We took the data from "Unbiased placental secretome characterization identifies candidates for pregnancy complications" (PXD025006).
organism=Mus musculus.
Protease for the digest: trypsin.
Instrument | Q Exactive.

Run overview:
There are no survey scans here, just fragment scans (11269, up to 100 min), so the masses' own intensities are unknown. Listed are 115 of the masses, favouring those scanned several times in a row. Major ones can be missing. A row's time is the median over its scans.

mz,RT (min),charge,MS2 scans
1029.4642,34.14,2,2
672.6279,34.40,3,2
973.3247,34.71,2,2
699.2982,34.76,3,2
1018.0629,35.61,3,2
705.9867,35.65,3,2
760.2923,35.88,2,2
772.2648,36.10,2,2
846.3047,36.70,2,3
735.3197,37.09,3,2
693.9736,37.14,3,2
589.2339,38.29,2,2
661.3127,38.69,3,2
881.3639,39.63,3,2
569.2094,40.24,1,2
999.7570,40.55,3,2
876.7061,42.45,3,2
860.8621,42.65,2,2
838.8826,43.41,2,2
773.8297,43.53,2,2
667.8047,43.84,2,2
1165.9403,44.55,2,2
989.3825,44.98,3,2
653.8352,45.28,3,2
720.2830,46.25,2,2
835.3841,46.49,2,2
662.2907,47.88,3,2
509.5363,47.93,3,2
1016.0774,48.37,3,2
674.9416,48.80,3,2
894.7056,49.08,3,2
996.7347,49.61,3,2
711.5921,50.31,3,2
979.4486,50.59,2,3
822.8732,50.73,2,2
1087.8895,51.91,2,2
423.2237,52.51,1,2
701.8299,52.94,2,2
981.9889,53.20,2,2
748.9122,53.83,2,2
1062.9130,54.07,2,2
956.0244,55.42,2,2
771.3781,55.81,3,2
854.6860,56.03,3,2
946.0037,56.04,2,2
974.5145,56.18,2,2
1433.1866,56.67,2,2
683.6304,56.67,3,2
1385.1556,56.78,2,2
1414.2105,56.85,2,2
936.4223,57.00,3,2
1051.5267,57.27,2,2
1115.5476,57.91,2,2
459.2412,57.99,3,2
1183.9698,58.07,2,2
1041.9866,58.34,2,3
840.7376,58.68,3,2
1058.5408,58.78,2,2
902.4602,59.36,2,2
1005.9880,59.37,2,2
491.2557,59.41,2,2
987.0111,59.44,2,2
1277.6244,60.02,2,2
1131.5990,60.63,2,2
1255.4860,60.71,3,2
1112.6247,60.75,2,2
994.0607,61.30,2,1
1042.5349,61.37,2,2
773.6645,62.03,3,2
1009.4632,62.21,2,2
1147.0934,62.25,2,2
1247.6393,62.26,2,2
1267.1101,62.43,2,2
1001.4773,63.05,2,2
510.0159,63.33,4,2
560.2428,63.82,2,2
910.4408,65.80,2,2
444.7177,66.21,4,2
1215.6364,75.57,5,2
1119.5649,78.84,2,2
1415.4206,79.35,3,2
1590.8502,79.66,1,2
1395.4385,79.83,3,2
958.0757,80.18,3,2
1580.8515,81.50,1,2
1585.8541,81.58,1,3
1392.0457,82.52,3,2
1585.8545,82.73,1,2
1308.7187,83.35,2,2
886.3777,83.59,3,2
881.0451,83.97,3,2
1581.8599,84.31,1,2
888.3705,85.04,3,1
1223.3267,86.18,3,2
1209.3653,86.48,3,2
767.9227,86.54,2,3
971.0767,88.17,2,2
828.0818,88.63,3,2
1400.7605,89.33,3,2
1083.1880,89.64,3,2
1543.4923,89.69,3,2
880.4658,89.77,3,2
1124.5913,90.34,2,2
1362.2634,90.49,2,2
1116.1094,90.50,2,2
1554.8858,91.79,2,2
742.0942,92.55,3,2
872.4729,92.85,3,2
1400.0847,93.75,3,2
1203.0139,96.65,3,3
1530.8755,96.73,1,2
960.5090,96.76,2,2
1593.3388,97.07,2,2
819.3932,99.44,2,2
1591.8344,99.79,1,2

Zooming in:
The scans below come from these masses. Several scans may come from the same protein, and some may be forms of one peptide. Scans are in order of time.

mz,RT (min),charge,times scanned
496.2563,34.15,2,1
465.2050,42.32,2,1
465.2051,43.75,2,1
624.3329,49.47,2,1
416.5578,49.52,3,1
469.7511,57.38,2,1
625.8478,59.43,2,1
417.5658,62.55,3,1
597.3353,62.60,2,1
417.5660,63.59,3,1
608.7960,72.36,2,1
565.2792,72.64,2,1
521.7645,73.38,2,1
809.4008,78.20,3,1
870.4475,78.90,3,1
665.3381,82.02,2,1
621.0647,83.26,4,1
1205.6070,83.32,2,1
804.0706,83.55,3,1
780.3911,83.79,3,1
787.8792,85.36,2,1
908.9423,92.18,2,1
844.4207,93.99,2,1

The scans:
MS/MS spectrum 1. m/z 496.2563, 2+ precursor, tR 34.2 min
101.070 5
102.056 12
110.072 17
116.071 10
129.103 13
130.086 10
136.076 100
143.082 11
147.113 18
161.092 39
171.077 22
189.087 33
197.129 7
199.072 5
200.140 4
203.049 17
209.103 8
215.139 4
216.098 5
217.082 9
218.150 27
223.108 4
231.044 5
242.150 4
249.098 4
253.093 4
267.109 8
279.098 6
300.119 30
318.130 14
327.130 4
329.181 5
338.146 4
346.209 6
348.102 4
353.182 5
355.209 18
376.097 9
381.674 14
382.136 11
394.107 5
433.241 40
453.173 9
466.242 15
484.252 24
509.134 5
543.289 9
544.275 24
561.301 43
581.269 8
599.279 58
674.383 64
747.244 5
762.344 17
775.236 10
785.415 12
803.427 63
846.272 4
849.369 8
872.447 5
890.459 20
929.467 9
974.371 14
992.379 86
Candidate: TSEIQSQAK, probability 0.99
From: Apolipoprotein A-II (Apoa2, P09813)
Peak annotations: 674.383 -> y6, 803.427 -> y7, 561.301 -> y5, 433.241 -> y4, 161.092 -> a2, 189.087 -> b2, 300.119 -> b3-H2O, 218.150 -> y2, 544.275 -> y5-NH3, 171.077 -> b2-H2O, 890.459 -> y8, 147.113 -> y1, 318.130 -> b3, 129.103 -> y1-H2O, 785.415 -> y7-H2O, 102.056 -> imm E, 130.086 -> y1-NH3, 543.289 -> y5-H2O, 217.082 -> int. SE, 346.209 -> y3, 199.072 -> int. SE-H2O, 872.447 -> y8-H2O, 329.181 -> y3-NH3, 101.070 -> imm Q, 216.098 -> int. QS, 242.150 -> int. IQ, 200.140 -> y2-H2O

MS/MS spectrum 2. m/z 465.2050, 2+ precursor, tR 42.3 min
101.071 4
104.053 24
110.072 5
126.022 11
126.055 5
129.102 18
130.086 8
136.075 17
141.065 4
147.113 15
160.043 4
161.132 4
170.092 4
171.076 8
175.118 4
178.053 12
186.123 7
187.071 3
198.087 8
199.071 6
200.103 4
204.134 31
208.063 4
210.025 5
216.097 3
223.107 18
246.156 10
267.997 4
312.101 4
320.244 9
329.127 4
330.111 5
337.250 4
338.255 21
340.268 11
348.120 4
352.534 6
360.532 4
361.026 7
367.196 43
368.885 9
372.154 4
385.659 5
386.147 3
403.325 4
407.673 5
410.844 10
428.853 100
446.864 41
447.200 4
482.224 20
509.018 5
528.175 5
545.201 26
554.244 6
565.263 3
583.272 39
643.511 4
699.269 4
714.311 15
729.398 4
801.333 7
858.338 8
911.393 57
Candidate: QSMTDYGK, probability 0.99
From: Apolipoprotein A-II (Apoa2, P09813)
Peak annotations: 367.196 -> y3, 583.272 -> y5, 204.134 -> y2, 545.201 -> b5-H2O, 104.053 -> imm M, 482.224 -> y4, 129.102 -> y1-H2O, 136.075 -> imm Y, 714.311 -> y6, 147.113 -> y1, 198.087 -> b2-H2O, 130.086 -> y1-NH3, 186.123 -> y2-H2O, 199.071 -> b2-NH3, 330.111 -> b3-NH3, 101.071 -> a1, 348.120 -> int. MTD, 329.127 -> b3-H2O, 216.097 -> b2, 565.263 -> y5-H2O

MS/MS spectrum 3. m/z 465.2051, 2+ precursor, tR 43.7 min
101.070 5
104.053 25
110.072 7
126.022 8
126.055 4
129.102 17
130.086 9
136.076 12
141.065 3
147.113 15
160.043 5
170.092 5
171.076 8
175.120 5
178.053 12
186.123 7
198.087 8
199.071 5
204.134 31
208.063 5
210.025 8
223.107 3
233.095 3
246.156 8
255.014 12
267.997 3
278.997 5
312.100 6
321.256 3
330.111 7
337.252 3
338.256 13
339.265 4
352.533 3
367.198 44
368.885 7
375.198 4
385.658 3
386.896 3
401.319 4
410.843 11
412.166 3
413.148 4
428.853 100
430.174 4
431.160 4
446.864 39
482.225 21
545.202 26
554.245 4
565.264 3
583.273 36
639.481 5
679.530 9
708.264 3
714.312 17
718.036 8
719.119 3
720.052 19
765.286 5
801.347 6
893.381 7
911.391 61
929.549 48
The same precursor as scan 2. Shared peaks include that scan's y1, y2, y3, y4, y5 and y6.
Candidate: QSMTDYGK, probability 0.99
From: Apolipoprotein A-II (Apoa2, P09813)
Peak annotations: 367.198 -> y3, 583.273 -> y5, 204.134 -> y2, 545.202 -> b5-H2O, 104.053 -> imm M, 482.225 -> y4, 129.102 -> y1-H2O, 714.312 -> y6, 147.113 -> y1, 136.076 -> imm Y, 130.086 -> y1-NH3, 198.087 -> b2-H2O, 186.123 -> y2-H2O, 330.111 -> b3-NH3, 801.347 -> y7, 101.070 -> a1, 199.071 -> b2-NH3, 765.286 -> b7-H2O, 430.174 -> b4-H2O, 431.160 -> b4-NH3, 708.264 -> b6-H2O, 565.264 -> y5-H2O

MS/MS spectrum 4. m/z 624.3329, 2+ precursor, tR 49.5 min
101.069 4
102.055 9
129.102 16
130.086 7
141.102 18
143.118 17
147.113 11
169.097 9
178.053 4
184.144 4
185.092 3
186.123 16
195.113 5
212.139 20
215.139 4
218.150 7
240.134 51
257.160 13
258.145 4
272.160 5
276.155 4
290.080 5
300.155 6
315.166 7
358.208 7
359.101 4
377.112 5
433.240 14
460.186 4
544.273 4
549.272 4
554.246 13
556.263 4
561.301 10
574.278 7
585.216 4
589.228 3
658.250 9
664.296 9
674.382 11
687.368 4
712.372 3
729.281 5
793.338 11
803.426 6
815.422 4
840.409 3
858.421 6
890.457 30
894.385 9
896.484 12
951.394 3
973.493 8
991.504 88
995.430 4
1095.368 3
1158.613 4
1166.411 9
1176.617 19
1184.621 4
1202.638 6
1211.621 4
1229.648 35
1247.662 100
Relative to scan 1, the neutral mass is about 256.15 Da heavier. The peaks in common include scan 1's y1, y2, y4, y5, y6, y7 and y8. Shifted by that mass: scan 1's b3 to 574.278 (b5 here).
Candidate: AK[+57.0215]TSEIQSQAK, probability 0.65; else [+57.0215]-AKTSEIQSQAK, probability 0.05; else anything else, probability 0.30
From: Apolipoprotein A-II (Apoa2, P09813), if the peptide is right
Peak annotations, assuming the first: 1247.662 -> precursor, 991.504 -> y9, 240.134 -> b2-NH3, 890.457 -> y8, 1176.617 -> y10, 129.102 -> y1-H2O, 433.240 -> y4, 257.160 -> b2, 674.382 -> y6, 147.113 -> y1, 561.301 -> y5, 102.055 -> imm E, 973.493 -> y9-H2O, 130.086 -> y1-NH3, 358.208 -> b3, 218.150 -> y2, 574.278 -> b5, 803.426 -> y7, 687.368 -> b6, 815.422 -> b7, 544.273 -> y5-NH3, 1158.613 -> y10-H2O

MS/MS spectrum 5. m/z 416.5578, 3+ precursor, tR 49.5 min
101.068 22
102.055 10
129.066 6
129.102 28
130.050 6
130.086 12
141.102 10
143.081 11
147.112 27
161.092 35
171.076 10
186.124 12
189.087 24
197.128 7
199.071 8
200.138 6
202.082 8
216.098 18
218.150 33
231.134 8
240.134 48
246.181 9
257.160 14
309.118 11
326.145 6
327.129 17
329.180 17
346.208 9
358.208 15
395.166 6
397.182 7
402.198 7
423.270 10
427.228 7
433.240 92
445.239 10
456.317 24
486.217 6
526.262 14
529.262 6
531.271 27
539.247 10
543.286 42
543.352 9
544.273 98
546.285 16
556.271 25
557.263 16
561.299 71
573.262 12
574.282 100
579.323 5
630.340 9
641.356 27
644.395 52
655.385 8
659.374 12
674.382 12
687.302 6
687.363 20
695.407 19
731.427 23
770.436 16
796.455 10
Compared with scan 1, this peptide measures about 256.15 Da heavier. Recurring here: scan 1's y1, y2, y3, y4, y5 and y6. Moved by the same mass: scan 1's b2 to 445.239 (b4 here), b3 to 574.282 (b5 here).
Candidate: [+57.0215]-AKTSEIQSQAK, probability 0.80; else AK[+57.0215]TSEIQSQAK, probability 0.05
From: Apolipoprotein A-II (Apoa2, P09813)
Peak annotations, assuming the first: 574.282 -> b5, 544.273 -> y5-NH3, 433.240 -> y4, 561.299 -> y5, 240.134 -> b2-NH3, 543.286 -> y5-H2O, 161.092 -> int. TS-CO, 218.150 -> y2, 129.102 -> y1-H2O, 147.112 -> y1, 556.271 -> b5-H2O, 189.087 -> int. TS, 687.363 -> b6, 216.098 -> int. QS, 329.180 -> y3-NH3, 546.285 -> a5, 358.208 -> b3, 257.160 -> b2, 130.086 -> y1-NH3, 674.382 -> y6, 659.374 -> a6, 102.055 -> imm E, 445.239 -> b4, 171.076 -> int. TS-H2O, 346.208 -> y3, 427.228 -> b4-H2O, 129.066 -> b1, 200.138 -> y2-H2O

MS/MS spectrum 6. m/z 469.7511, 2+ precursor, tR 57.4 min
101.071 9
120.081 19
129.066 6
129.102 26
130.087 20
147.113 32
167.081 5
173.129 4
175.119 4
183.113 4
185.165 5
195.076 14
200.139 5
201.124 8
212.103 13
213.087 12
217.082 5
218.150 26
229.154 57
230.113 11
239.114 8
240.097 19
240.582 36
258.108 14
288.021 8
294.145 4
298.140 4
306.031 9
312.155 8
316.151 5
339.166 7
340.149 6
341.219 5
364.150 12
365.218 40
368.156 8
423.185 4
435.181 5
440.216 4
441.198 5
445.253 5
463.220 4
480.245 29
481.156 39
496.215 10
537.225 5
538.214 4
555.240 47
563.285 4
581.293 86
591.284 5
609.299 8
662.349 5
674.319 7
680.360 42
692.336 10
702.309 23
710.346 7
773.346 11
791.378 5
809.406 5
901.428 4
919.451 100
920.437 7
Candidate: THEQLTPL, probability 0.70; else anything else, probability 0.30
From: Apolipoprotein A-II (Apoa2, P09813), if the peptide is right
Peak annotations: 229.154 -> y2, 240.097 -> b4-NH3²⁺, 692.336 -> b6-H2O, 496.215 -> b4, 101.071 -> imm Q, 239.114 -> b2, 609.299 -> b5, 368.156 -> b3, 710.346 -> b6, 591.284 -> b5-H2O

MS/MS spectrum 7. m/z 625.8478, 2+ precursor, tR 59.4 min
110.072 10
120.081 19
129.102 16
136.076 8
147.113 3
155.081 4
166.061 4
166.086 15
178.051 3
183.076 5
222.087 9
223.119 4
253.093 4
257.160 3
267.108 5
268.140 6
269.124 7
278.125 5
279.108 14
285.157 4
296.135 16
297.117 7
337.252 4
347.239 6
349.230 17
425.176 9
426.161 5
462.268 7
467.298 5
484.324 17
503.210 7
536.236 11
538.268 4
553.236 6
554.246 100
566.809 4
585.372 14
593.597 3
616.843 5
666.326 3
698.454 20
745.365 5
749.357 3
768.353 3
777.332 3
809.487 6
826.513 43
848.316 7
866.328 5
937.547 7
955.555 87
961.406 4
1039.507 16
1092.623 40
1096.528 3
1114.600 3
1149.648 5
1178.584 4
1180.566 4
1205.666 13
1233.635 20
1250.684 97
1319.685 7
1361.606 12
Candidate: TH[+57.0215]EQLTPLVR, probability 0.45; else [+57.0215]-THEQLTPLVR, probability 0.25; else anything else, probability 0.30
From: Apolipoprotein A-II (Apoa2, P09813), if the peptide is right
Peak annotations, assuming the first: 1250.684 -> precursor, 955.555 -> y8, 826.513 -> y7, 698.454 -> y6, 484.324 -> y4, 296.135 -> b2, 585.372 -> y5, 110.072 -> imm H, 425.176 -> b3, 937.547 -> y8-H2O, 553.236 -> b4, 268.140 -> a2, 809.487 -> y7-NH3, 616.843 -> precursor-H2O²⁺, 1149.648 -> y9, 467.298 -> y4-NH3, 278.125 -> b2-H2O, 566.809 -> y9-NH3²⁺, 749.357 -> b6-H2O, 666.326 -> b5, 257.160 -> y2-NH3

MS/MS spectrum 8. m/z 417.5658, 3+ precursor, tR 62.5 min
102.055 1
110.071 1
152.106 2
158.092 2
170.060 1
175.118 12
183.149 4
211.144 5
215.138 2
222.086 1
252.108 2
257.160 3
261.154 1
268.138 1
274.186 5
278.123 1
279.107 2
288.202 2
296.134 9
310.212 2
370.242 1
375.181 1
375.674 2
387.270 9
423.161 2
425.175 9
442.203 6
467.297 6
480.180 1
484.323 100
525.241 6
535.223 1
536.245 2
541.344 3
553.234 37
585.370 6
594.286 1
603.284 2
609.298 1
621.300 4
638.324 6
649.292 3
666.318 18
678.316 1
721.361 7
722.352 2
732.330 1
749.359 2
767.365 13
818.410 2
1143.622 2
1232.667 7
Candidate: [+57.0215]-THEQLTPLVR, probability 0.60; else TH[+57.0215]EQLTPLVR, probability 0.15; else anything else, probability 0.25
From: Apolipoprotein A-II (Apoa2, P09813), if the peptide is right
Peak annotations, assuming the first: 484.323 -> y4, 553.234 -> b4, 666.318 -> b5, 767.365 -> b6, 175.118 -> y1, 425.175 -> b3, 387.270 -> y3, 296.134 -> b2, 585.370 -> y5, 638.324 -> a5, 525.241 -> a4, 467.297 -> y4-NH3, 211.144 -> int. PL, 274.186 -> y2, 183.149 -> int. PL-CO, 257.160 -> y2-NH3, 649.292 -> b5-NH3, 375.674 -> b6-NH3²⁺, 749.359 -> b6-H2O, 215.138 -> int. LT, 158.092 -> y1-NH3, 310.212 -> int. PLV, 535.223 -> b4-H2O, 278.123 -> b2-H2O, 110.071 -> imm H, 375.181 -> b6-H2O²⁺, 370.242 -> y3-NH3, 102.055 -> imm E, 268.138 -> a2

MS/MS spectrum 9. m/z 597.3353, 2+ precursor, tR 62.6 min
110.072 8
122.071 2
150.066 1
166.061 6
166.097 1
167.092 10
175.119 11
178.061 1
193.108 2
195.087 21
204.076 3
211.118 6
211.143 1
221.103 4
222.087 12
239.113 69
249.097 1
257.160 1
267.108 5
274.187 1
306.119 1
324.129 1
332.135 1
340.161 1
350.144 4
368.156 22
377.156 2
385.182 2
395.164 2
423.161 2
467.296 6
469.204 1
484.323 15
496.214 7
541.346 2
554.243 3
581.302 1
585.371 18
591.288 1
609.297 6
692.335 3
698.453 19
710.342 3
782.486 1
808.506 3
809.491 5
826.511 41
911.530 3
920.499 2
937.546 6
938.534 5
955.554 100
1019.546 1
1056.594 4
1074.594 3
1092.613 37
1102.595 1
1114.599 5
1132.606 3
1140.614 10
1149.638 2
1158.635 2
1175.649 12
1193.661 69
Candidate: THEQLTPLVR, probability 0.99
From: Apolipoprotein A-II (Apoa2, P09813)
Peak annotations: 955.554 -> y8, 1193.661 -> precursor, 239.113 -> b2, 826.511 -> y7, 1092.613 -> y9, 368.156 -> b3, 698.453 -> y6, 585.371 -> y5, 484.323 -> y4, 175.119 -> y1, 110.072 -> imm H, 496.214 -> b4, 211.118 -> a2, 467.296 -> y4-NH3, 937.546 -> y8-H2O, 609.297 -> b5, 809.491 -> y7-NH3, 267.108 -> int. HE, 938.534 -> y8-NH3, 350.144 -> b3-H2O, 221.103 -> b2-H2O, 692.335 -> b6-H2O, 1074.594 -> y9-H2O, 710.342 -> b6, 808.506 -> y7-H2O, 395.164 -> int. HEQ, 377.156 -> int. HEQ-H2O, 581.302 -> a5, 249.097 -> int. HE-H2O, 591.288 -> b5-H2O, 257.160 -> y2-NH3, 211.143 -> int. PL, 274.187 -> y2, 1019.546 -> b9, 340.161 -> a3

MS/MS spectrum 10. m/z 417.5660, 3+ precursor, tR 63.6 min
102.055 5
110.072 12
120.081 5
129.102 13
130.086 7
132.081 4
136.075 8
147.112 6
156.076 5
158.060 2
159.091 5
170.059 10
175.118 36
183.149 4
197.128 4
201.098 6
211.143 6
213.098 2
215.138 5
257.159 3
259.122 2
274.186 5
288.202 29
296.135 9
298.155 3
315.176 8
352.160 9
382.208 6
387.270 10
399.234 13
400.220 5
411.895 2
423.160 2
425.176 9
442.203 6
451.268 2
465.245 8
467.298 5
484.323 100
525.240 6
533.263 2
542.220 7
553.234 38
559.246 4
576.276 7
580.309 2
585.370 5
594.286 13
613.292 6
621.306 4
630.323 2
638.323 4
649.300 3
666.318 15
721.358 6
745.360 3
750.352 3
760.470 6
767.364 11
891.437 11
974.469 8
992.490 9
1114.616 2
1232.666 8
Compared with scan 9, this peptide measures about 57.02 Da heavier. The peaks in common include that scan's y1, y2, y4 and y5. Moved by the same mass: scan 9's b2 to 296.135, b3 to 425.176, b4 to 553.234, b5 to 666.318, b6 to 767.364.
Candidate: [+57.0215]-THEQLTPLVR, probability 0.55; else TH[+57.0215]EQLTPLVR, probability 0.20; else anything else, probability 0.25
From: Apolipoprotein A-II (Apoa2, P09813), if the peptide is right
Peak annotations, assuming the first: 484.323 -> y4, 553.234 -> b4, 175.118 -> y1, 666.318 -> b5, 110.072 -> imm H, 767.364 -> b6, 387.270 -> y3, 425.176 -> b3, 296.135 -> b2, 525.240 -> a4, 211.143 -> int. PL, 274.186 -> y2, 102.055 -> imm E, 467.298 -> y4-NH3, 215.138 -> int. LT, 585.370 -> y5, 183.149 -> int. PL-CO, 638.323 -> a5, 197.128 -> int. LT-H2O, 257.159 -> y2-NH3

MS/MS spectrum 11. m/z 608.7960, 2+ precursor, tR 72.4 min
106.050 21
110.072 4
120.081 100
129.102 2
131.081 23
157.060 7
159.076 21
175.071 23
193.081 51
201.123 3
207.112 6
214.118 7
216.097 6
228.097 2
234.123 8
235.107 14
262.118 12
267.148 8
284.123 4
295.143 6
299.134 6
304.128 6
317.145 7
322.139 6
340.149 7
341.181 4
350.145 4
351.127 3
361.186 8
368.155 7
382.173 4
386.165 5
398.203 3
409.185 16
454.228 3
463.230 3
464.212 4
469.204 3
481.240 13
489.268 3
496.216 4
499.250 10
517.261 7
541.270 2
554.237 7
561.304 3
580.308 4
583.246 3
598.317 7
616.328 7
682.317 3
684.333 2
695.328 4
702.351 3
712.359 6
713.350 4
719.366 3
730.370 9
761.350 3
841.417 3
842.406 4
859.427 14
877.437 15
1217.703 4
Candidate: SAGTSLVNFFSS, probability 0.99
From: Apolipoprotein A-II (Apoa2, P09813)
Peak annotations: 120.081 -> imm F, 193.081 -> y2, 131.081 -> a2, 175.071 -> y2-H2O, 159.076 -> b2, 106.050 -> y1, 409.185 -> int. NFF, 877.437 -> b9, 235.107 -> int. FS, 859.427 -> b9-H2O, 262.118 -> int. NF, 499.250 -> b6-H2O, 730.370 -> b8, 234.123 -> int. NF-CO, 267.148 -> int. FF-CO, 361.186 -> int. VNF, 598.317 -> b7-H2O, 214.118 -> int. VN, 340.149 -> y3, 517.261 -> b6, 317.145 -> b4, 616.328 -> b7, 207.112 -> int. FS-CO, 216.097 -> b3, 295.143 -> int. FF, 299.134 -> b4-H2O, 322.139 -> y3-H2O, 712.359 -> b8-H2O, 386.165 -> b5-H2O, 496.216 -> int. NFFS, 713.350 -> b8-NH3, 382.173 -> int. FFS, 583.246 -> y5-H2O, 489.268 -> a6, 201.123 -> int. SL, 682.317 -> y6-H2O, 469.204 -> y4-H2O

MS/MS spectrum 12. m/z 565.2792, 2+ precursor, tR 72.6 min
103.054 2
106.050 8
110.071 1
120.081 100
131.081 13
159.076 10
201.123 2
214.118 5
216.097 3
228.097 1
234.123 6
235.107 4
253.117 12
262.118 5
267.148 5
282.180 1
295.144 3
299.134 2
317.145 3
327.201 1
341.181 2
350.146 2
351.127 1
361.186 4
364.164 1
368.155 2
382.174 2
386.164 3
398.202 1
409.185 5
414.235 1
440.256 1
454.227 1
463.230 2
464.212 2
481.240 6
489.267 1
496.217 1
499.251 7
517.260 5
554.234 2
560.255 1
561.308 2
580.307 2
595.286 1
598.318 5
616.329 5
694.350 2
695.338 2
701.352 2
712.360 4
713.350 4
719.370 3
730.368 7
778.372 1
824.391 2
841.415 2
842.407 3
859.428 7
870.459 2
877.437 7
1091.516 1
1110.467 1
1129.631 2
Relative to scan 11, the neutral mass is about 87.03 Da lighter. Recurring here: scan 11's b2, b3, b4, b6, b7, b8, b9 and y1. Moved by the same mass: that scan's y3 to 253.117 (y2 here).
Candidate: SAGTSLVNFFS, probability 0.99
From: Apolipoprotein A-II (Apoa2, P09813)
Peak annotations: 120.081 -> imm F, 131.081 -> a2, 253.117 -> y2, 159.076 -> b2, 106.050 -> y1, 499.251 -> b6-H2O, 859.428 -> b9-H2O, 877.437 -> b9, 730.368 -> b8, 234.123 -> int. NF-CO, 262.118 -> int. NF, 616.329 -> b7, 598.318 -> b7-H2O, 267.148 -> int. FF-CO, 214.118 -> int. VN, 517.260 -> b6, 409.185 -> int. NFF, 712.360 -> b8-H2O, 713.350 -> b8-NH3, 235.107 -> y2-H2O, 361.186 -> int. VNF, 295.144 -> int. FF, 317.145 -> b4, 216.097 -> b3, 386.164 -> b5-H2O, 382.174 -> y3-H2O, 299.134 -> b4-H2O, 201.123 -> int. SL, 489.267 -> a6, 327.201 -> int. LVN, 496.217 -> y4-H2O, 414.235 -> int. SLVN, 595.286 -> y5-H2O

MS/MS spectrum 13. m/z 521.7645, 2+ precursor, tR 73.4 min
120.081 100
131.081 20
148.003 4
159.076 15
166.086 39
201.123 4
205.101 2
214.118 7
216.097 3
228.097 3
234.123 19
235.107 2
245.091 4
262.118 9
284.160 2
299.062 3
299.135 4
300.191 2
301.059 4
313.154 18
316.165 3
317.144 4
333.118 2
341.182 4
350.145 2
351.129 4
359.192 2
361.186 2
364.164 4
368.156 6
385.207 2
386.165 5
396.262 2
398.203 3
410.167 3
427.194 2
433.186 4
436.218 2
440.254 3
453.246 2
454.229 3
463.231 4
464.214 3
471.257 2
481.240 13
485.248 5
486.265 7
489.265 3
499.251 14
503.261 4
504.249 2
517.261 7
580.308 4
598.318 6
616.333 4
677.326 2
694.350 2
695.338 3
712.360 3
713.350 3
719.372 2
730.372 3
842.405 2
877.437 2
Compared with scan 12, this peptide measures about 87.03 Da lighter. Recurring here: scan 12's b2, b3, b4, b6, b7, b8 and b9. Moved by the same mass: that scan's y2 to 166.086 (y1 here).
Candidate: SAGTSLVNFF, probability 0.99
From: Apolipoprotein A-II (Apoa2, P09813)
Peak annotations: 120.081 -> imm F, 166.086 -> y1, 131.081 -> a2, 234.123 -> int. NF-CO, 313.154 -> y2, 159.076 -> b2, 499.251 -> b6-H2O, 262.118 -> int. NF, 214.118 -> int. VN, 517.261 -> b6, 598.318 -> b7-H2O, 386.165 -> b5-H2O, 299.135 -> b4-H2O, 317.144 -> b4, 616.333 -> b7, 201.123 -> int. SL, 410.167 -> y3-NH3, 712.360 -> b8-H2O, 730.372 -> b8, 216.097 -> b3, 713.350 -> b8-NH3, 489.265 -> a6, 361.186 -> int. VNF, 359.192 -> int. GTSL, 877.437 -> b9, 300.191 -> int. SLV, 427.194 -> y3

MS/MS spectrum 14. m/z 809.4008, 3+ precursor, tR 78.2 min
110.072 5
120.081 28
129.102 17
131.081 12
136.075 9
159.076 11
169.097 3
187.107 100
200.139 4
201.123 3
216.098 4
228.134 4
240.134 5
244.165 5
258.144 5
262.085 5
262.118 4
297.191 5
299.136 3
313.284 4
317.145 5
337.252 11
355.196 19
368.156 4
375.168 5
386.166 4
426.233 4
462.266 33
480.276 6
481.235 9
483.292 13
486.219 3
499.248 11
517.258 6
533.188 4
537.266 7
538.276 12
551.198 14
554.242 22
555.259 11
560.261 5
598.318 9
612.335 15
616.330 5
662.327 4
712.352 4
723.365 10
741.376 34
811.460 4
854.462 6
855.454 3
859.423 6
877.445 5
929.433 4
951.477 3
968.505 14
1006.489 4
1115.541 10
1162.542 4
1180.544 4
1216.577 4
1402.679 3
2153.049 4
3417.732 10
Compared with scan 11, the neutral mass is about 1209.60 Da heavier. Shared peaks include scan 11's b2, b3, b4, b6, b7 and b9. Moved by the same mass: scan 11's y2 to 1402.679 (y13 here).
Candidate: SAGTSLVNFFSSLM[+15.9949]NLEEKPAPA, probability 0.99
From: Apolipoprotein A-II (Apoa2, P09813)
Peak annotations: 187.107 -> y2, 741.376 -> y7, 120.081 -> imm F, 355.196 -> y4, 612.335 -> y6, 968.505 -> y9, 483.292 -> y5, 131.081 -> a2, 159.076 -> b2, 499.248 -> b6-H2O, 1115.541 -> y10, 723.365 -> y7-H2O, 598.318 -> b7-H2O, 859.423 -> b9-H2O, 854.462 -> y8, 517.258 -> b6, 877.445 -> b9, 262.085 -> int. M[+15.9949]N, 375.168 -> int. LM[+15.9949]N, 240.134 -> y3-H2O, 297.191 -> int. KPA, 317.145 -> b4, 258.144 -> y3, 616.330 -> b7, 386.166 -> b5-H2O, 426.233 -> int. EKPA, 216.098 -> b3, 1006.489 -> b10-H2O, 228.134 -> int. NL, 262.118 -> int. NF, 200.139 -> int. NL-CO, 486.219 -> int. NLEE, 951.477 -> y9-NH3, 1402.679 -> y13, 299.136 -> b4-H2O, 201.123 -> int. SL, 169.097 -> y2-H2O

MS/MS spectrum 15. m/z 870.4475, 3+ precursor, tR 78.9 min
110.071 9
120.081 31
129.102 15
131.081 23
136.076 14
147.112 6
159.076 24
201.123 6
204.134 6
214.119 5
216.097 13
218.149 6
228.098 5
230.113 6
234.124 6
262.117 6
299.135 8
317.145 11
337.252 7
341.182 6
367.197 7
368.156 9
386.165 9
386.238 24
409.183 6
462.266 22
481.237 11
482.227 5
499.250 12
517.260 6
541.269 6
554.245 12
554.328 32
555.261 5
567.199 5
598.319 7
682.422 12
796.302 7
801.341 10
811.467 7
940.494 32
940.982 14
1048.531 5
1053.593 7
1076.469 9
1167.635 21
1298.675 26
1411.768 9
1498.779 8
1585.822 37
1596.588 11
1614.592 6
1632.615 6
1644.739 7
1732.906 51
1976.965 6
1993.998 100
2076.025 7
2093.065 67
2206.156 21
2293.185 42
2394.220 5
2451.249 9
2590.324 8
Relative to scan 11, this peptide measures about 1392.74 Da heavier. Recurring here: that scan's b2, b3, b4 and b6. Shifted by that mass: scan 11's y1 to 1498.779 (y14 here), y2 to 1585.822 (y15 here).
Candidate: SAGTSLVNFFSSLMNLEEKPAPAAK, probability 0.99
From: Apolipoprotein A-II (Apoa2, P09813)
Peak annotations: 1993.998 -> y18, 2093.065 -> y19, 2293.185 -> y21, 1585.822 -> y15, 554.328 -> y6, 120.081 -> imm F, 1298.675 -> y12, 159.076 -> b2, 386.238 -> y4, 131.081 -> a2, 2206.156 -> y20, 1167.635 -> y11, 129.102 -> y1-H2O, 216.097 -> b3, 499.250 -> b6-H2O, 682.422 -> y7, 317.145 -> b4, 2451.249 -> y23, 386.165 -> b5-H2O, 1411.768 -> y13, 299.135 -> b4-H2O, 1498.779 -> y14, 811.467 -> y8, 1053.593 -> y10, 2076.025 -> y19-NH3, 598.319 -> b7-H2O, 218.149 -> y2, 230.113 -> int. AGT, 201.123 -> y2-NH3, 147.112 -> y1, 409.183 -> int. NFF, 517.260 -> b6, 262.117 -> int. NF, 1976.965 -> y18-NH3, 234.124 -> int. NF-CO, 2394.220 -> y22, 214.119 -> int. VN

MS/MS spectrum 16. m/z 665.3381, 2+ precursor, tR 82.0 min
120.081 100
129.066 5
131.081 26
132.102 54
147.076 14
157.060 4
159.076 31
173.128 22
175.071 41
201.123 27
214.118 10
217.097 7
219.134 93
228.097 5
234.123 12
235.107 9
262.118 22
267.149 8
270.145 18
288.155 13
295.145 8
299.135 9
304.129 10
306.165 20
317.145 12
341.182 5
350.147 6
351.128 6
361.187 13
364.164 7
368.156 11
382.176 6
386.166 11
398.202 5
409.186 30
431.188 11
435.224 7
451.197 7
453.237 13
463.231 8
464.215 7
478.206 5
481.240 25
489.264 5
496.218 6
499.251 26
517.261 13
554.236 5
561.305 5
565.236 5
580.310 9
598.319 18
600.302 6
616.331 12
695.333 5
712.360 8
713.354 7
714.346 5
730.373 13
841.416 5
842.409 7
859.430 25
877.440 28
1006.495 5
Compared with scan 11, this peptide measures about 113.08 Da heavier. Shared peaks include scan 11's b2, b4, b6, b7, b8 and b9. Moved by the same mass: that scan's y1 to 219.134 (y2 here), y2 to 306.165 (y3 here), y3 to 453.237 (y4 here).
Candidate: SAGTSLVNFFSSL, probability 0.99
From: Apolipoprotein A-II (Apoa2, P09813)
Peak annotations: 120.081 -> imm F, 219.134 -> y2, 132.102 -> y1, 175.071 -> int. SS, 159.076 -> b2, 409.186 -> int. NFF, 877.440 -> b9, 201.123 -> y2-H2O, 499.251 -> b6-H2O, 131.081 -> a2, 859.430 -> b9-H2O, 262.118 -> int. NF, 306.165 -> y3, 598.319 -> b7-H2O, 147.076 -> int. SS-CO, 453.237 -> y4, 288.155 -> y3-H2O, 517.261 -> b6, 361.187 -> int. VNF, 730.373 -> b8, 234.123 -> int. NF-CO, 616.331 -> b7, 317.145 -> b4, 386.166 -> b5-H2O, 214.118 -> int. VN, 299.135 -> b4-H2O, 235.107 -> int. FS, 267.149 -> int. FF-CO, 712.360 -> b8-H2O, 295.145 -> int. FF, 364.164 -> int. FFS-H2O, 435.224 -> y4-H2O, 217.097 -> int. FS-H2O, 496.218 -> int. NFFS, 600.302 -> y5, 382.176 -> int. FFS, 489.264 -> a6, 714.346 -> y6, 1006.495 -> b10-H2O, 129.066 -> int. AG, 157.060 -> int. SS-H2O

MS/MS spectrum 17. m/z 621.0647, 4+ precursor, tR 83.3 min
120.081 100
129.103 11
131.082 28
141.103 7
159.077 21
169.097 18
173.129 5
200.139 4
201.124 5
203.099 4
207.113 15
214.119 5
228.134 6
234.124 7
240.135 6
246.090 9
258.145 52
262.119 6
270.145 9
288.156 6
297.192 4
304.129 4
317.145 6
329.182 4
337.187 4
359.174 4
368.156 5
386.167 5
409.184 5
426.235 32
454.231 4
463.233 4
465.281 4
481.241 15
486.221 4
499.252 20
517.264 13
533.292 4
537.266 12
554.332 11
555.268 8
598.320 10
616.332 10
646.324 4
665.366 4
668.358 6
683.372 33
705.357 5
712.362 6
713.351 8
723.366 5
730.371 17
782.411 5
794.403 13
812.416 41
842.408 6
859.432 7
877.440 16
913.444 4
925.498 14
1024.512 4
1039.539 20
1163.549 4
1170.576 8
Relative to scan 15, this peptide measures about 128.09 Da lighter. The peaks in common include that scan's b2, b4 and b6. Shifted by that mass: scan 15's y4 to 258.145 (y3 here), y6 to 426.235 (y5 here), y7 to 554.332 (y6 here), y8 to 683.372 (y7 here), y10 to 925.498 (y9 here).
Candidate: SAGTSLVNFFSSLMNLEEKPAPAA, probability 0.99
From: Apolipoprotein A-II (Apoa2, P09813)
Peak annotations: 120.081 -> imm F, 258.145 -> y3, 812.416 -> y8, 683.372 -> y7, 426.235 -> y5, 131.082 -> a2, 159.077 -> b2, 499.252 -> b6-H2O, 1039.539 -> y10, 169.097 -> int. PA, 730.371 -> b8, 877.440 -> b9, 925.498 -> y9, 517.264 -> b6, 794.403 -> y8-H2O, 554.332 -> y6, 598.320 -> b7-H2O, 616.332 -> b7, 270.145 -> int. SSL-H2O, 246.090 -> int. MN, 1170.576 -> y11, 713.351 -> b8-NH3, 234.124 -> int. NF-CO, 141.103 -> int. PA-CO, 859.432 -> b9-H2O, 288.156 -> int. SSL, 712.362 -> b8-H2O, 228.134 -> int. NL, 240.135 -> y3-H2O, 317.145 -> b4, 262.119 -> int. NF, 201.124 -> int. SL, 386.167 -> b5-H2O, 214.119 -> int. VN, 409.184 -> int. NFF, 173.129 -> int. SL-CO, 200.139 -> int. NL-CO, 297.192 -> int. KPA, 359.174 -> int. LMN, 329.182 -> y4, 337.187 -> int. PAPA, 486.221 -> int. NLEE, 665.366 -> y7-H2O, 1024.512 -> b10

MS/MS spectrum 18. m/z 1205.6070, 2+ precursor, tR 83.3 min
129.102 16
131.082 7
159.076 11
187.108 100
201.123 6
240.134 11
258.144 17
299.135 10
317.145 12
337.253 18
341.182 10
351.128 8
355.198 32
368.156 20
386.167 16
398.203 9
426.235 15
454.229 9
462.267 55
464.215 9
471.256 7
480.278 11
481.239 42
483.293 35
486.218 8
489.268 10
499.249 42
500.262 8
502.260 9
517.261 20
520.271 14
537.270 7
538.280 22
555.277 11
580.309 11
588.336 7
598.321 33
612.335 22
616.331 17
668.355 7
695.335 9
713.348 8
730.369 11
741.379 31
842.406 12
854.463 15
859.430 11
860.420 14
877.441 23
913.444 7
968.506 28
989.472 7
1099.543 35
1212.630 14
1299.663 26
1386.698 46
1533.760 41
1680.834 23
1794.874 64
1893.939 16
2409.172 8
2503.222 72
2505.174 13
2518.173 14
Against scan 14, the neutral mass is about 15.98 Da lighter. Recurring here: that scan's y2, y3, y4, y5, y6, y7, y8 and y9. Moved by the same mass: that scan's y10 to 1099.543, y13 to 1386.698.
Candidate: SAGTSLVNFFSSLMNLEEKPAPA, probability 0.99
From: Apolipoprotein A-II (Apoa2, P09813)
Peak annotations: 187.108 -> y2, 1794.874 -> y16, 1386.698 -> y13, 499.249 -> b6-H2O, 1533.760 -> y14, 483.293 -> y5, 1099.543 -> y10, 598.321 -> b7-H2O, 355.198 -> y4, 741.379 -> y7, 968.506 -> y9, 1299.663 -> y12, 1680.834 -> y15, 877.441 -> b9, 612.335 -> y6, 517.261 -> b6, 258.144 -> y3, 616.331 -> b7, 1893.939 -> y17, 386.167 -> b5-H2O, 426.235 -> int. EKPA, 854.463 -> y8, 1212.630 -> y11, 860.420 -> b9-NH3, 317.145 -> b4, 159.076 -> b2, 859.430 -> b9-H2O, 240.134 -> y3-H2O, 730.369 -> b8, 489.268 -> a6, 299.135 -> b4-H2O, 486.218 -> int. NLEE, 713.348 -> b8-NH3, 588.336 -> a7, 131.082 -> a2, 201.123 -> int. SL

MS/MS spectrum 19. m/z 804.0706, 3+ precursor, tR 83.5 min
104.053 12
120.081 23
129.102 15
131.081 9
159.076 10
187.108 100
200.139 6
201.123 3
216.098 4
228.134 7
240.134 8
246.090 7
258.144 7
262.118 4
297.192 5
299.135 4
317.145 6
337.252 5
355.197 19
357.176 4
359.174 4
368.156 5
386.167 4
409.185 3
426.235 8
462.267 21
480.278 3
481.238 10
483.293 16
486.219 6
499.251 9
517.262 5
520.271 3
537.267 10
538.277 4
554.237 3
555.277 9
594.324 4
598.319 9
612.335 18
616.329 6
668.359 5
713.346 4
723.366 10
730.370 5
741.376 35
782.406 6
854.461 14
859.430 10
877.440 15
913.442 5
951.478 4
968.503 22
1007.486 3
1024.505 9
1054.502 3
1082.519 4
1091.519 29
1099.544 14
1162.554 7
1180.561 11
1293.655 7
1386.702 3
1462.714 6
The same neutral mass as scan 18, at another charge and at about the same time. Recurring here: scan 18's y4, y5, y6, y7, y8, y9, y10 and y13.
Candidate: SAGTSLVNFFSSLMNLEEKPAPA, probability 0.99
From: Apolipoprotein A-II (Apoa2, P09813)
Peak annotations: 187.108 -> y2, 741.376 -> y7, 120.081 -> imm F, 968.503 -> y9, 355.197 -> y4, 612.335 -> y6, 483.293 -> y5, 877.440 -> b9, 854.461 -> y8, 1099.544 -> y10, 104.053 -> imm M, 1180.561 -> b12-H2O, 159.076 -> b2, 859.430 -> b9-H2O, 723.366 -> y7-H2O, 499.251 -> b6-H2O, 598.319 -> b7-H2O, 1024.505 -> b10, 131.081 -> a2, 240.134 -> y3-H2O, 426.235 -> int. EKPA, 1293.655 -> b13-H2O, 258.144 -> y3, 246.090 -> int. MN, 228.134 -> int. NL, 616.329 -> b7, 317.145 -> b4, 486.219 -> int. NLEE, 200.139 -> int. NL-CO, 730.370 -> b8, 517.262 -> b6, 297.192 -> int. KPA, 386.167 -> b5-H2O, 357.176 -> int. NLE, 1082.519 -> y10-NH3, 951.478 -> y9-NH3, 359.174 -> int. LMN, 594.324 -> y6-H2O, 299.135 -> b4-H2O, 713.346 -> b8-NH3, 216.098 -> b3, 262.118 -> int. NF, 201.123 -> int. SL, 1386.702 -> y13, 409.185 -> int. NFF, 1007.486 -> b10-NH3

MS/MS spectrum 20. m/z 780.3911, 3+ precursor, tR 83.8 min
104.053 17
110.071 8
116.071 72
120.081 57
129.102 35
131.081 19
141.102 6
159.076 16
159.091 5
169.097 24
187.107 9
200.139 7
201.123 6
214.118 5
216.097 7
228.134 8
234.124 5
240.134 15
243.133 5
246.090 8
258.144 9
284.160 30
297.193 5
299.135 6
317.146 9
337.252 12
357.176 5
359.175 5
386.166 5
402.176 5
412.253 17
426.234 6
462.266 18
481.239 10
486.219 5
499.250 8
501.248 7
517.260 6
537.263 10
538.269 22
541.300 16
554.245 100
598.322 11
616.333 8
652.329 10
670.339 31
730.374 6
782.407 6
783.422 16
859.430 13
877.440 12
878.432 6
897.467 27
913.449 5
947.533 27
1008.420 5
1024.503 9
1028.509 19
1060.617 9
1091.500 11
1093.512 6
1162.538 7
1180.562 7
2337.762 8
Relative to scan 19, this peptide measures about 71.04 Da lighter. Recurring here: that scan's b2, b3, b4, b6, b7, b8, b9 and b10. Moved by the same mass: that scan's y2 to 116.071 (y1 here), y3 to 187.107 (y2 here), y4 to 284.160 (y3 here), y5 to 412.253 (y4 here), y6 to 541.300 (y5 here).
Candidate: SAGTSLVNFFSSLMNLEEKPAP, probability 0.99
From: Apolipoprotein A-II (Apoa2, P09813)
Peak annotations: 116.071 -> y1, 120.081 -> imm F, 670.339 -> y6, 284.160 -> y3, 897.467 -> y8, 169.097 -> y2-H2O, 131.081 -> a2, 1028.509 -> y9, 412.253 -> y4, 104.053 -> imm M, 541.300 -> y5, 783.422 -> y7, 159.076 -> b2, 240.134 -> int. EK-H2O, 859.430 -> b9-H2O, 877.440 -> b9, 598.322 -> b7-H2O, 652.329 -> y6-H2O, 1024.503 -> b10, 187.107 -> y2, 258.144 -> int. EK, 317.146 -> b4, 499.250 -> b6-H2O, 228.134 -> int. NL, 246.090 -> int. MN, 616.333 -> b7, 200.139 -> int. NL-CO, 1180.562 -> b12-H2O, 216.097 -> b3, 201.123 -> int. SL, 730.374 -> b8, 299.135 -> b4-H2O, 426.234 -> int. EKPA, 517.260 -> b6, 359.175 -> int. LMN, 297.193 -> int. KPA, 214.118 -> int. VN, 357.176 -> int. NLE, 243.133 -> int. LE, 486.219 -> int. NLEE, 386.166 -> b5-H2O

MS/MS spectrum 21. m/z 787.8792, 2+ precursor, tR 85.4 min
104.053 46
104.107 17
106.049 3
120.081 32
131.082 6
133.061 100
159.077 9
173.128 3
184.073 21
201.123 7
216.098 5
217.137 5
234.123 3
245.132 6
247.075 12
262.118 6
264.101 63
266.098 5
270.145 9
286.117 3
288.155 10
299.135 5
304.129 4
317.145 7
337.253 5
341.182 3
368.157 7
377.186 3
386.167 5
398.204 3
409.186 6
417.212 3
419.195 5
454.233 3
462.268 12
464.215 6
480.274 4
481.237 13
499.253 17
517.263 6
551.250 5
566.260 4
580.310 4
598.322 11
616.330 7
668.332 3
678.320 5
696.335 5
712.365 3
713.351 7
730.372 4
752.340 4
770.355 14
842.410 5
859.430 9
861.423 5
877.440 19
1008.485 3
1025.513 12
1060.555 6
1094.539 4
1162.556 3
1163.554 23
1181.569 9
Compared with scan 16, the neutral mass is about 245.08 Da heavier. Shared peaks include scan 16's b2, b4, b6, b7, b8 and b9. Shifted by that mass: that scan's y1 to 377.186 (y3 here), y2 to 464.215 (y4 here), y3 to 551.250 (y5 here).
Candidate: SAGTSLVNFFSSLMN, probability 0.99
From: Apolipoprotein A-II (Apoa2, P09813)
Peak annotations: 133.061 -> y1, 264.101 -> y2, 104.053 -> imm M, 120.081 -> imm F, 877.440 -> b9, 499.253 -> b6-H2O, 247.075 -> y2-NH3, 598.322 -> b7-H2O, 288.155 -> int. SSL, 859.430 -> b9-H2O, 159.077 -> b2, 270.145 -> int. SSL-H2O, 616.330 -> b7, 317.145 -> b4, 201.123 -> int. SL, 713.351 -> b8-NH3, 131.082 -> a2, 409.186 -> int. NFF, 262.118 -> int. NF, 517.263 -> b6, 245.132 -> int. LM, 464.215 -> y4, 386.167 -> b5-H2O, 551.250 -> y5, 419.195 -> int. SSLM, 217.137 -> int. LM-CO, 299.135 -> b4-H2O, 216.098 -> b3, 730.372 -> b8, 173.128 -> int. SL-CO, 377.186 -> y3, 234.123 -> int. NF-CO, 712.365 -> b8-H2O

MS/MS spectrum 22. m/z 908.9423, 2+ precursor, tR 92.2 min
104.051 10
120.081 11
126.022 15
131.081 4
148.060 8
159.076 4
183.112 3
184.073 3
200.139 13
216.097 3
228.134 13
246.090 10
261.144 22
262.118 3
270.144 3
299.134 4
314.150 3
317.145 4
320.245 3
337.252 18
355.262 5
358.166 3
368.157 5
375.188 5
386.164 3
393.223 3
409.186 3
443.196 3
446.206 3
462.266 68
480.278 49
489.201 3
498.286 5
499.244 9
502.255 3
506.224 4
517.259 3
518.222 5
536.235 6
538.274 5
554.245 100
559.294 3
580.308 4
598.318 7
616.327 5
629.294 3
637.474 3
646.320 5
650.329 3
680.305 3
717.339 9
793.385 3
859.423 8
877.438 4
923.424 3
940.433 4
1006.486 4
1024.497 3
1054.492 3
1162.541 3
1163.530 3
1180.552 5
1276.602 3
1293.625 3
Against scan 21, the neutral mass is about 242.13 Da heavier. The peaks in common include scan 21's b2, b3, b4, b6, b7 and b9. Shifted by that mass: scan 21's y1 to 375.188 (y3 here), y2 to 506.224 (y4 here), y5 to 793.385 (y7 here).
Candidate: SAGTSLVNFFSSLMNLE, probability 0.99
From: Apolipoprotein A-II (Apoa2, P09813)
Peak annotations: 261.144 -> y2, 120.081 -> imm F, 104.051 -> imm M, 499.244 -> b6-H2O, 148.060 -> y1, 859.423 -> b9-H2O, 598.318 -> b7-H2O, 375.188 -> y3, 1180.552 -> b12-H2O, 616.327 -> b7, 1006.486 -> b10-H2O, 877.438 -> b9, 299.134 -> b4-H2O, 159.076 -> b2, 131.081 -> a2, 506.224 -> y4, 317.145 -> b4, 940.433 -> y8, 1024.497 -> b10, 793.385 -> y7, 517.259 -> b6, 386.164 -> b5-H2O, 409.186 -> int. NFF, 489.201 -> y4-NH3, 923.424 -> y8-NH3, 216.097 -> b3, 446.206 -> int. SLMN

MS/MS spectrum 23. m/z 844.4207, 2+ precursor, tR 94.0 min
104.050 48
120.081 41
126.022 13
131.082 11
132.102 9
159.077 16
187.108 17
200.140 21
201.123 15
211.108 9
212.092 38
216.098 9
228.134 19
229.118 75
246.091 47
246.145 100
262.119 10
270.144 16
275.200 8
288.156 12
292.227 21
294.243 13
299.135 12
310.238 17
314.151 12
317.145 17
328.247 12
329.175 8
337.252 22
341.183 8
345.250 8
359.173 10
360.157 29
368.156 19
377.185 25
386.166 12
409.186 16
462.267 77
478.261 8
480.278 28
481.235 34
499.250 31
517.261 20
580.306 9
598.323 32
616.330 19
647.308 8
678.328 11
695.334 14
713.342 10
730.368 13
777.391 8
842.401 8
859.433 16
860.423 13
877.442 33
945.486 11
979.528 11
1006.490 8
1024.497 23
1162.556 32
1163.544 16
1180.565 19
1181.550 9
Relative to scan 21, the neutral mass is about 113.08 Da heavier. Shared peaks include that scan's b2, b3, b4, b6, b7, b8 and b9. Shifted by that mass: scan 21's y1 to 246.145 (y2 here), y2 to 377.185 (y3 here).
Candidate: SAGTSLVNFFSSLMNL, probability 0.99
From: Apolipoprotein A-II (Apoa2, P09813)
Peak annotations: 246.145 -> y2, 229.118 -> y2-NH3, 246.091 -> int. MN, 120.081 -> imm F, 877.442 -> b9, 598.323 -> b7-H2O, 499.250 -> b6-H2O, 360.157 -> y3-NH3, 377.185 -> y3, 517.261 -> b6, 1180.565 -> b12-H2O, 616.330 -> b7, 228.134 -> y2-H2O, 317.145 -> b4, 159.077 -> b2, 270.144 -> int. SSL-H2O, 409.186 -> int. NFF, 859.433 -> b9-H2O, 201.123 -> int. SL, 730.368 -> b8, 299.135 -> b4-H2O, 288.156 -> int. SSL, 386.166 -> b5-H2O, 131.082 -> a2, 262.119 -> int. NF, 713.342 -> b8-NH3, 359.173 -> y3-H2O, 1181.550 -> b12-NH3, 132.102 -> y1, 216.098 -> b3, 647.308 -> y6-NH3, 1006.490 -> b10-H2O

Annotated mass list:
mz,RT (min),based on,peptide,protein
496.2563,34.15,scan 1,TSEIQSQAK,Apoa2
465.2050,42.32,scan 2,QSMTDYGK,Apoa2
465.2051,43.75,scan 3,QSMTDYGK,Apoa2
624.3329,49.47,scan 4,AK[+57.0215]TSEIQSQAK (uncertain),"Apoa2, if the peptide is right"
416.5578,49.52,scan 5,[+57.0215]-AKTSEIQSQAK (site uncertain),Apoa2
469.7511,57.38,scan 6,THEQLTPL (uncertain),"Apoa2, if the peptide is right"
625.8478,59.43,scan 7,TH[+57.0215]EQLTPLVR (only a guess),"Apoa2, if the peptide is right"
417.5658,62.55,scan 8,[+57.0215]-THEQLTPLVR (uncertain),"Apoa2, if the peptide is right"
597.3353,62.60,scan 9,THEQLTPLVR,Apoa2
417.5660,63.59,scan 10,[+57.0215]-THEQLTPLVR (uncertain),"Apoa2, if the peptide is right"
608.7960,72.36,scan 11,SAGTSLVNFFSS,Apoa2
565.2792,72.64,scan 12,SAGTSLVNFFS,Apoa2
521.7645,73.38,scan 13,SAGTSLVNFF,Apoa2
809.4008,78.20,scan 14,SAGTSLVNFFSSLM[+15.9949]NLEEKPAPA,Apoa2
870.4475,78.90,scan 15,SAGTSLVNFFSSLMNLEEKPAPAAK,Apoa2
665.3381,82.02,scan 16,SAGTSLVNFFSSL,Apoa2
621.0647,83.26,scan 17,SAGTSLVNFFSSLMNLEEKPAPAA,Apoa2
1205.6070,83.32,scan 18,SAGTSLVNFFSSLMNLEEKPAPA,Apoa2
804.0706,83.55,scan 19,SAGTSLVNFFSSLMNLEEKPAPA,Apoa2
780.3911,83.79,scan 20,SAGTSLVNFFSSLMNLEEKPAP,Apoa2
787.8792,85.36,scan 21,SAGTSLVNFFSSLMN,Apoa2
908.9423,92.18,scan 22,SAGTSLVNFFSSLMNLE,Apoa2
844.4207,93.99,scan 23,SAGTSLVNFFSSLMNL,Apoa2

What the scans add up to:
- Scans 1, 2, 3, 5, 9, 11, 12, 13, 14, 15, 16, 17, 18, 19, 20, 21, 22 and 23: 15 peptides of Apolipoprotein A-II (Apoa2, P09813). These scans cover residues 39-46, 52-62 and 68-102 of its 102 residues. Scans 4, 6, 7, 8 and 10 may belong here too.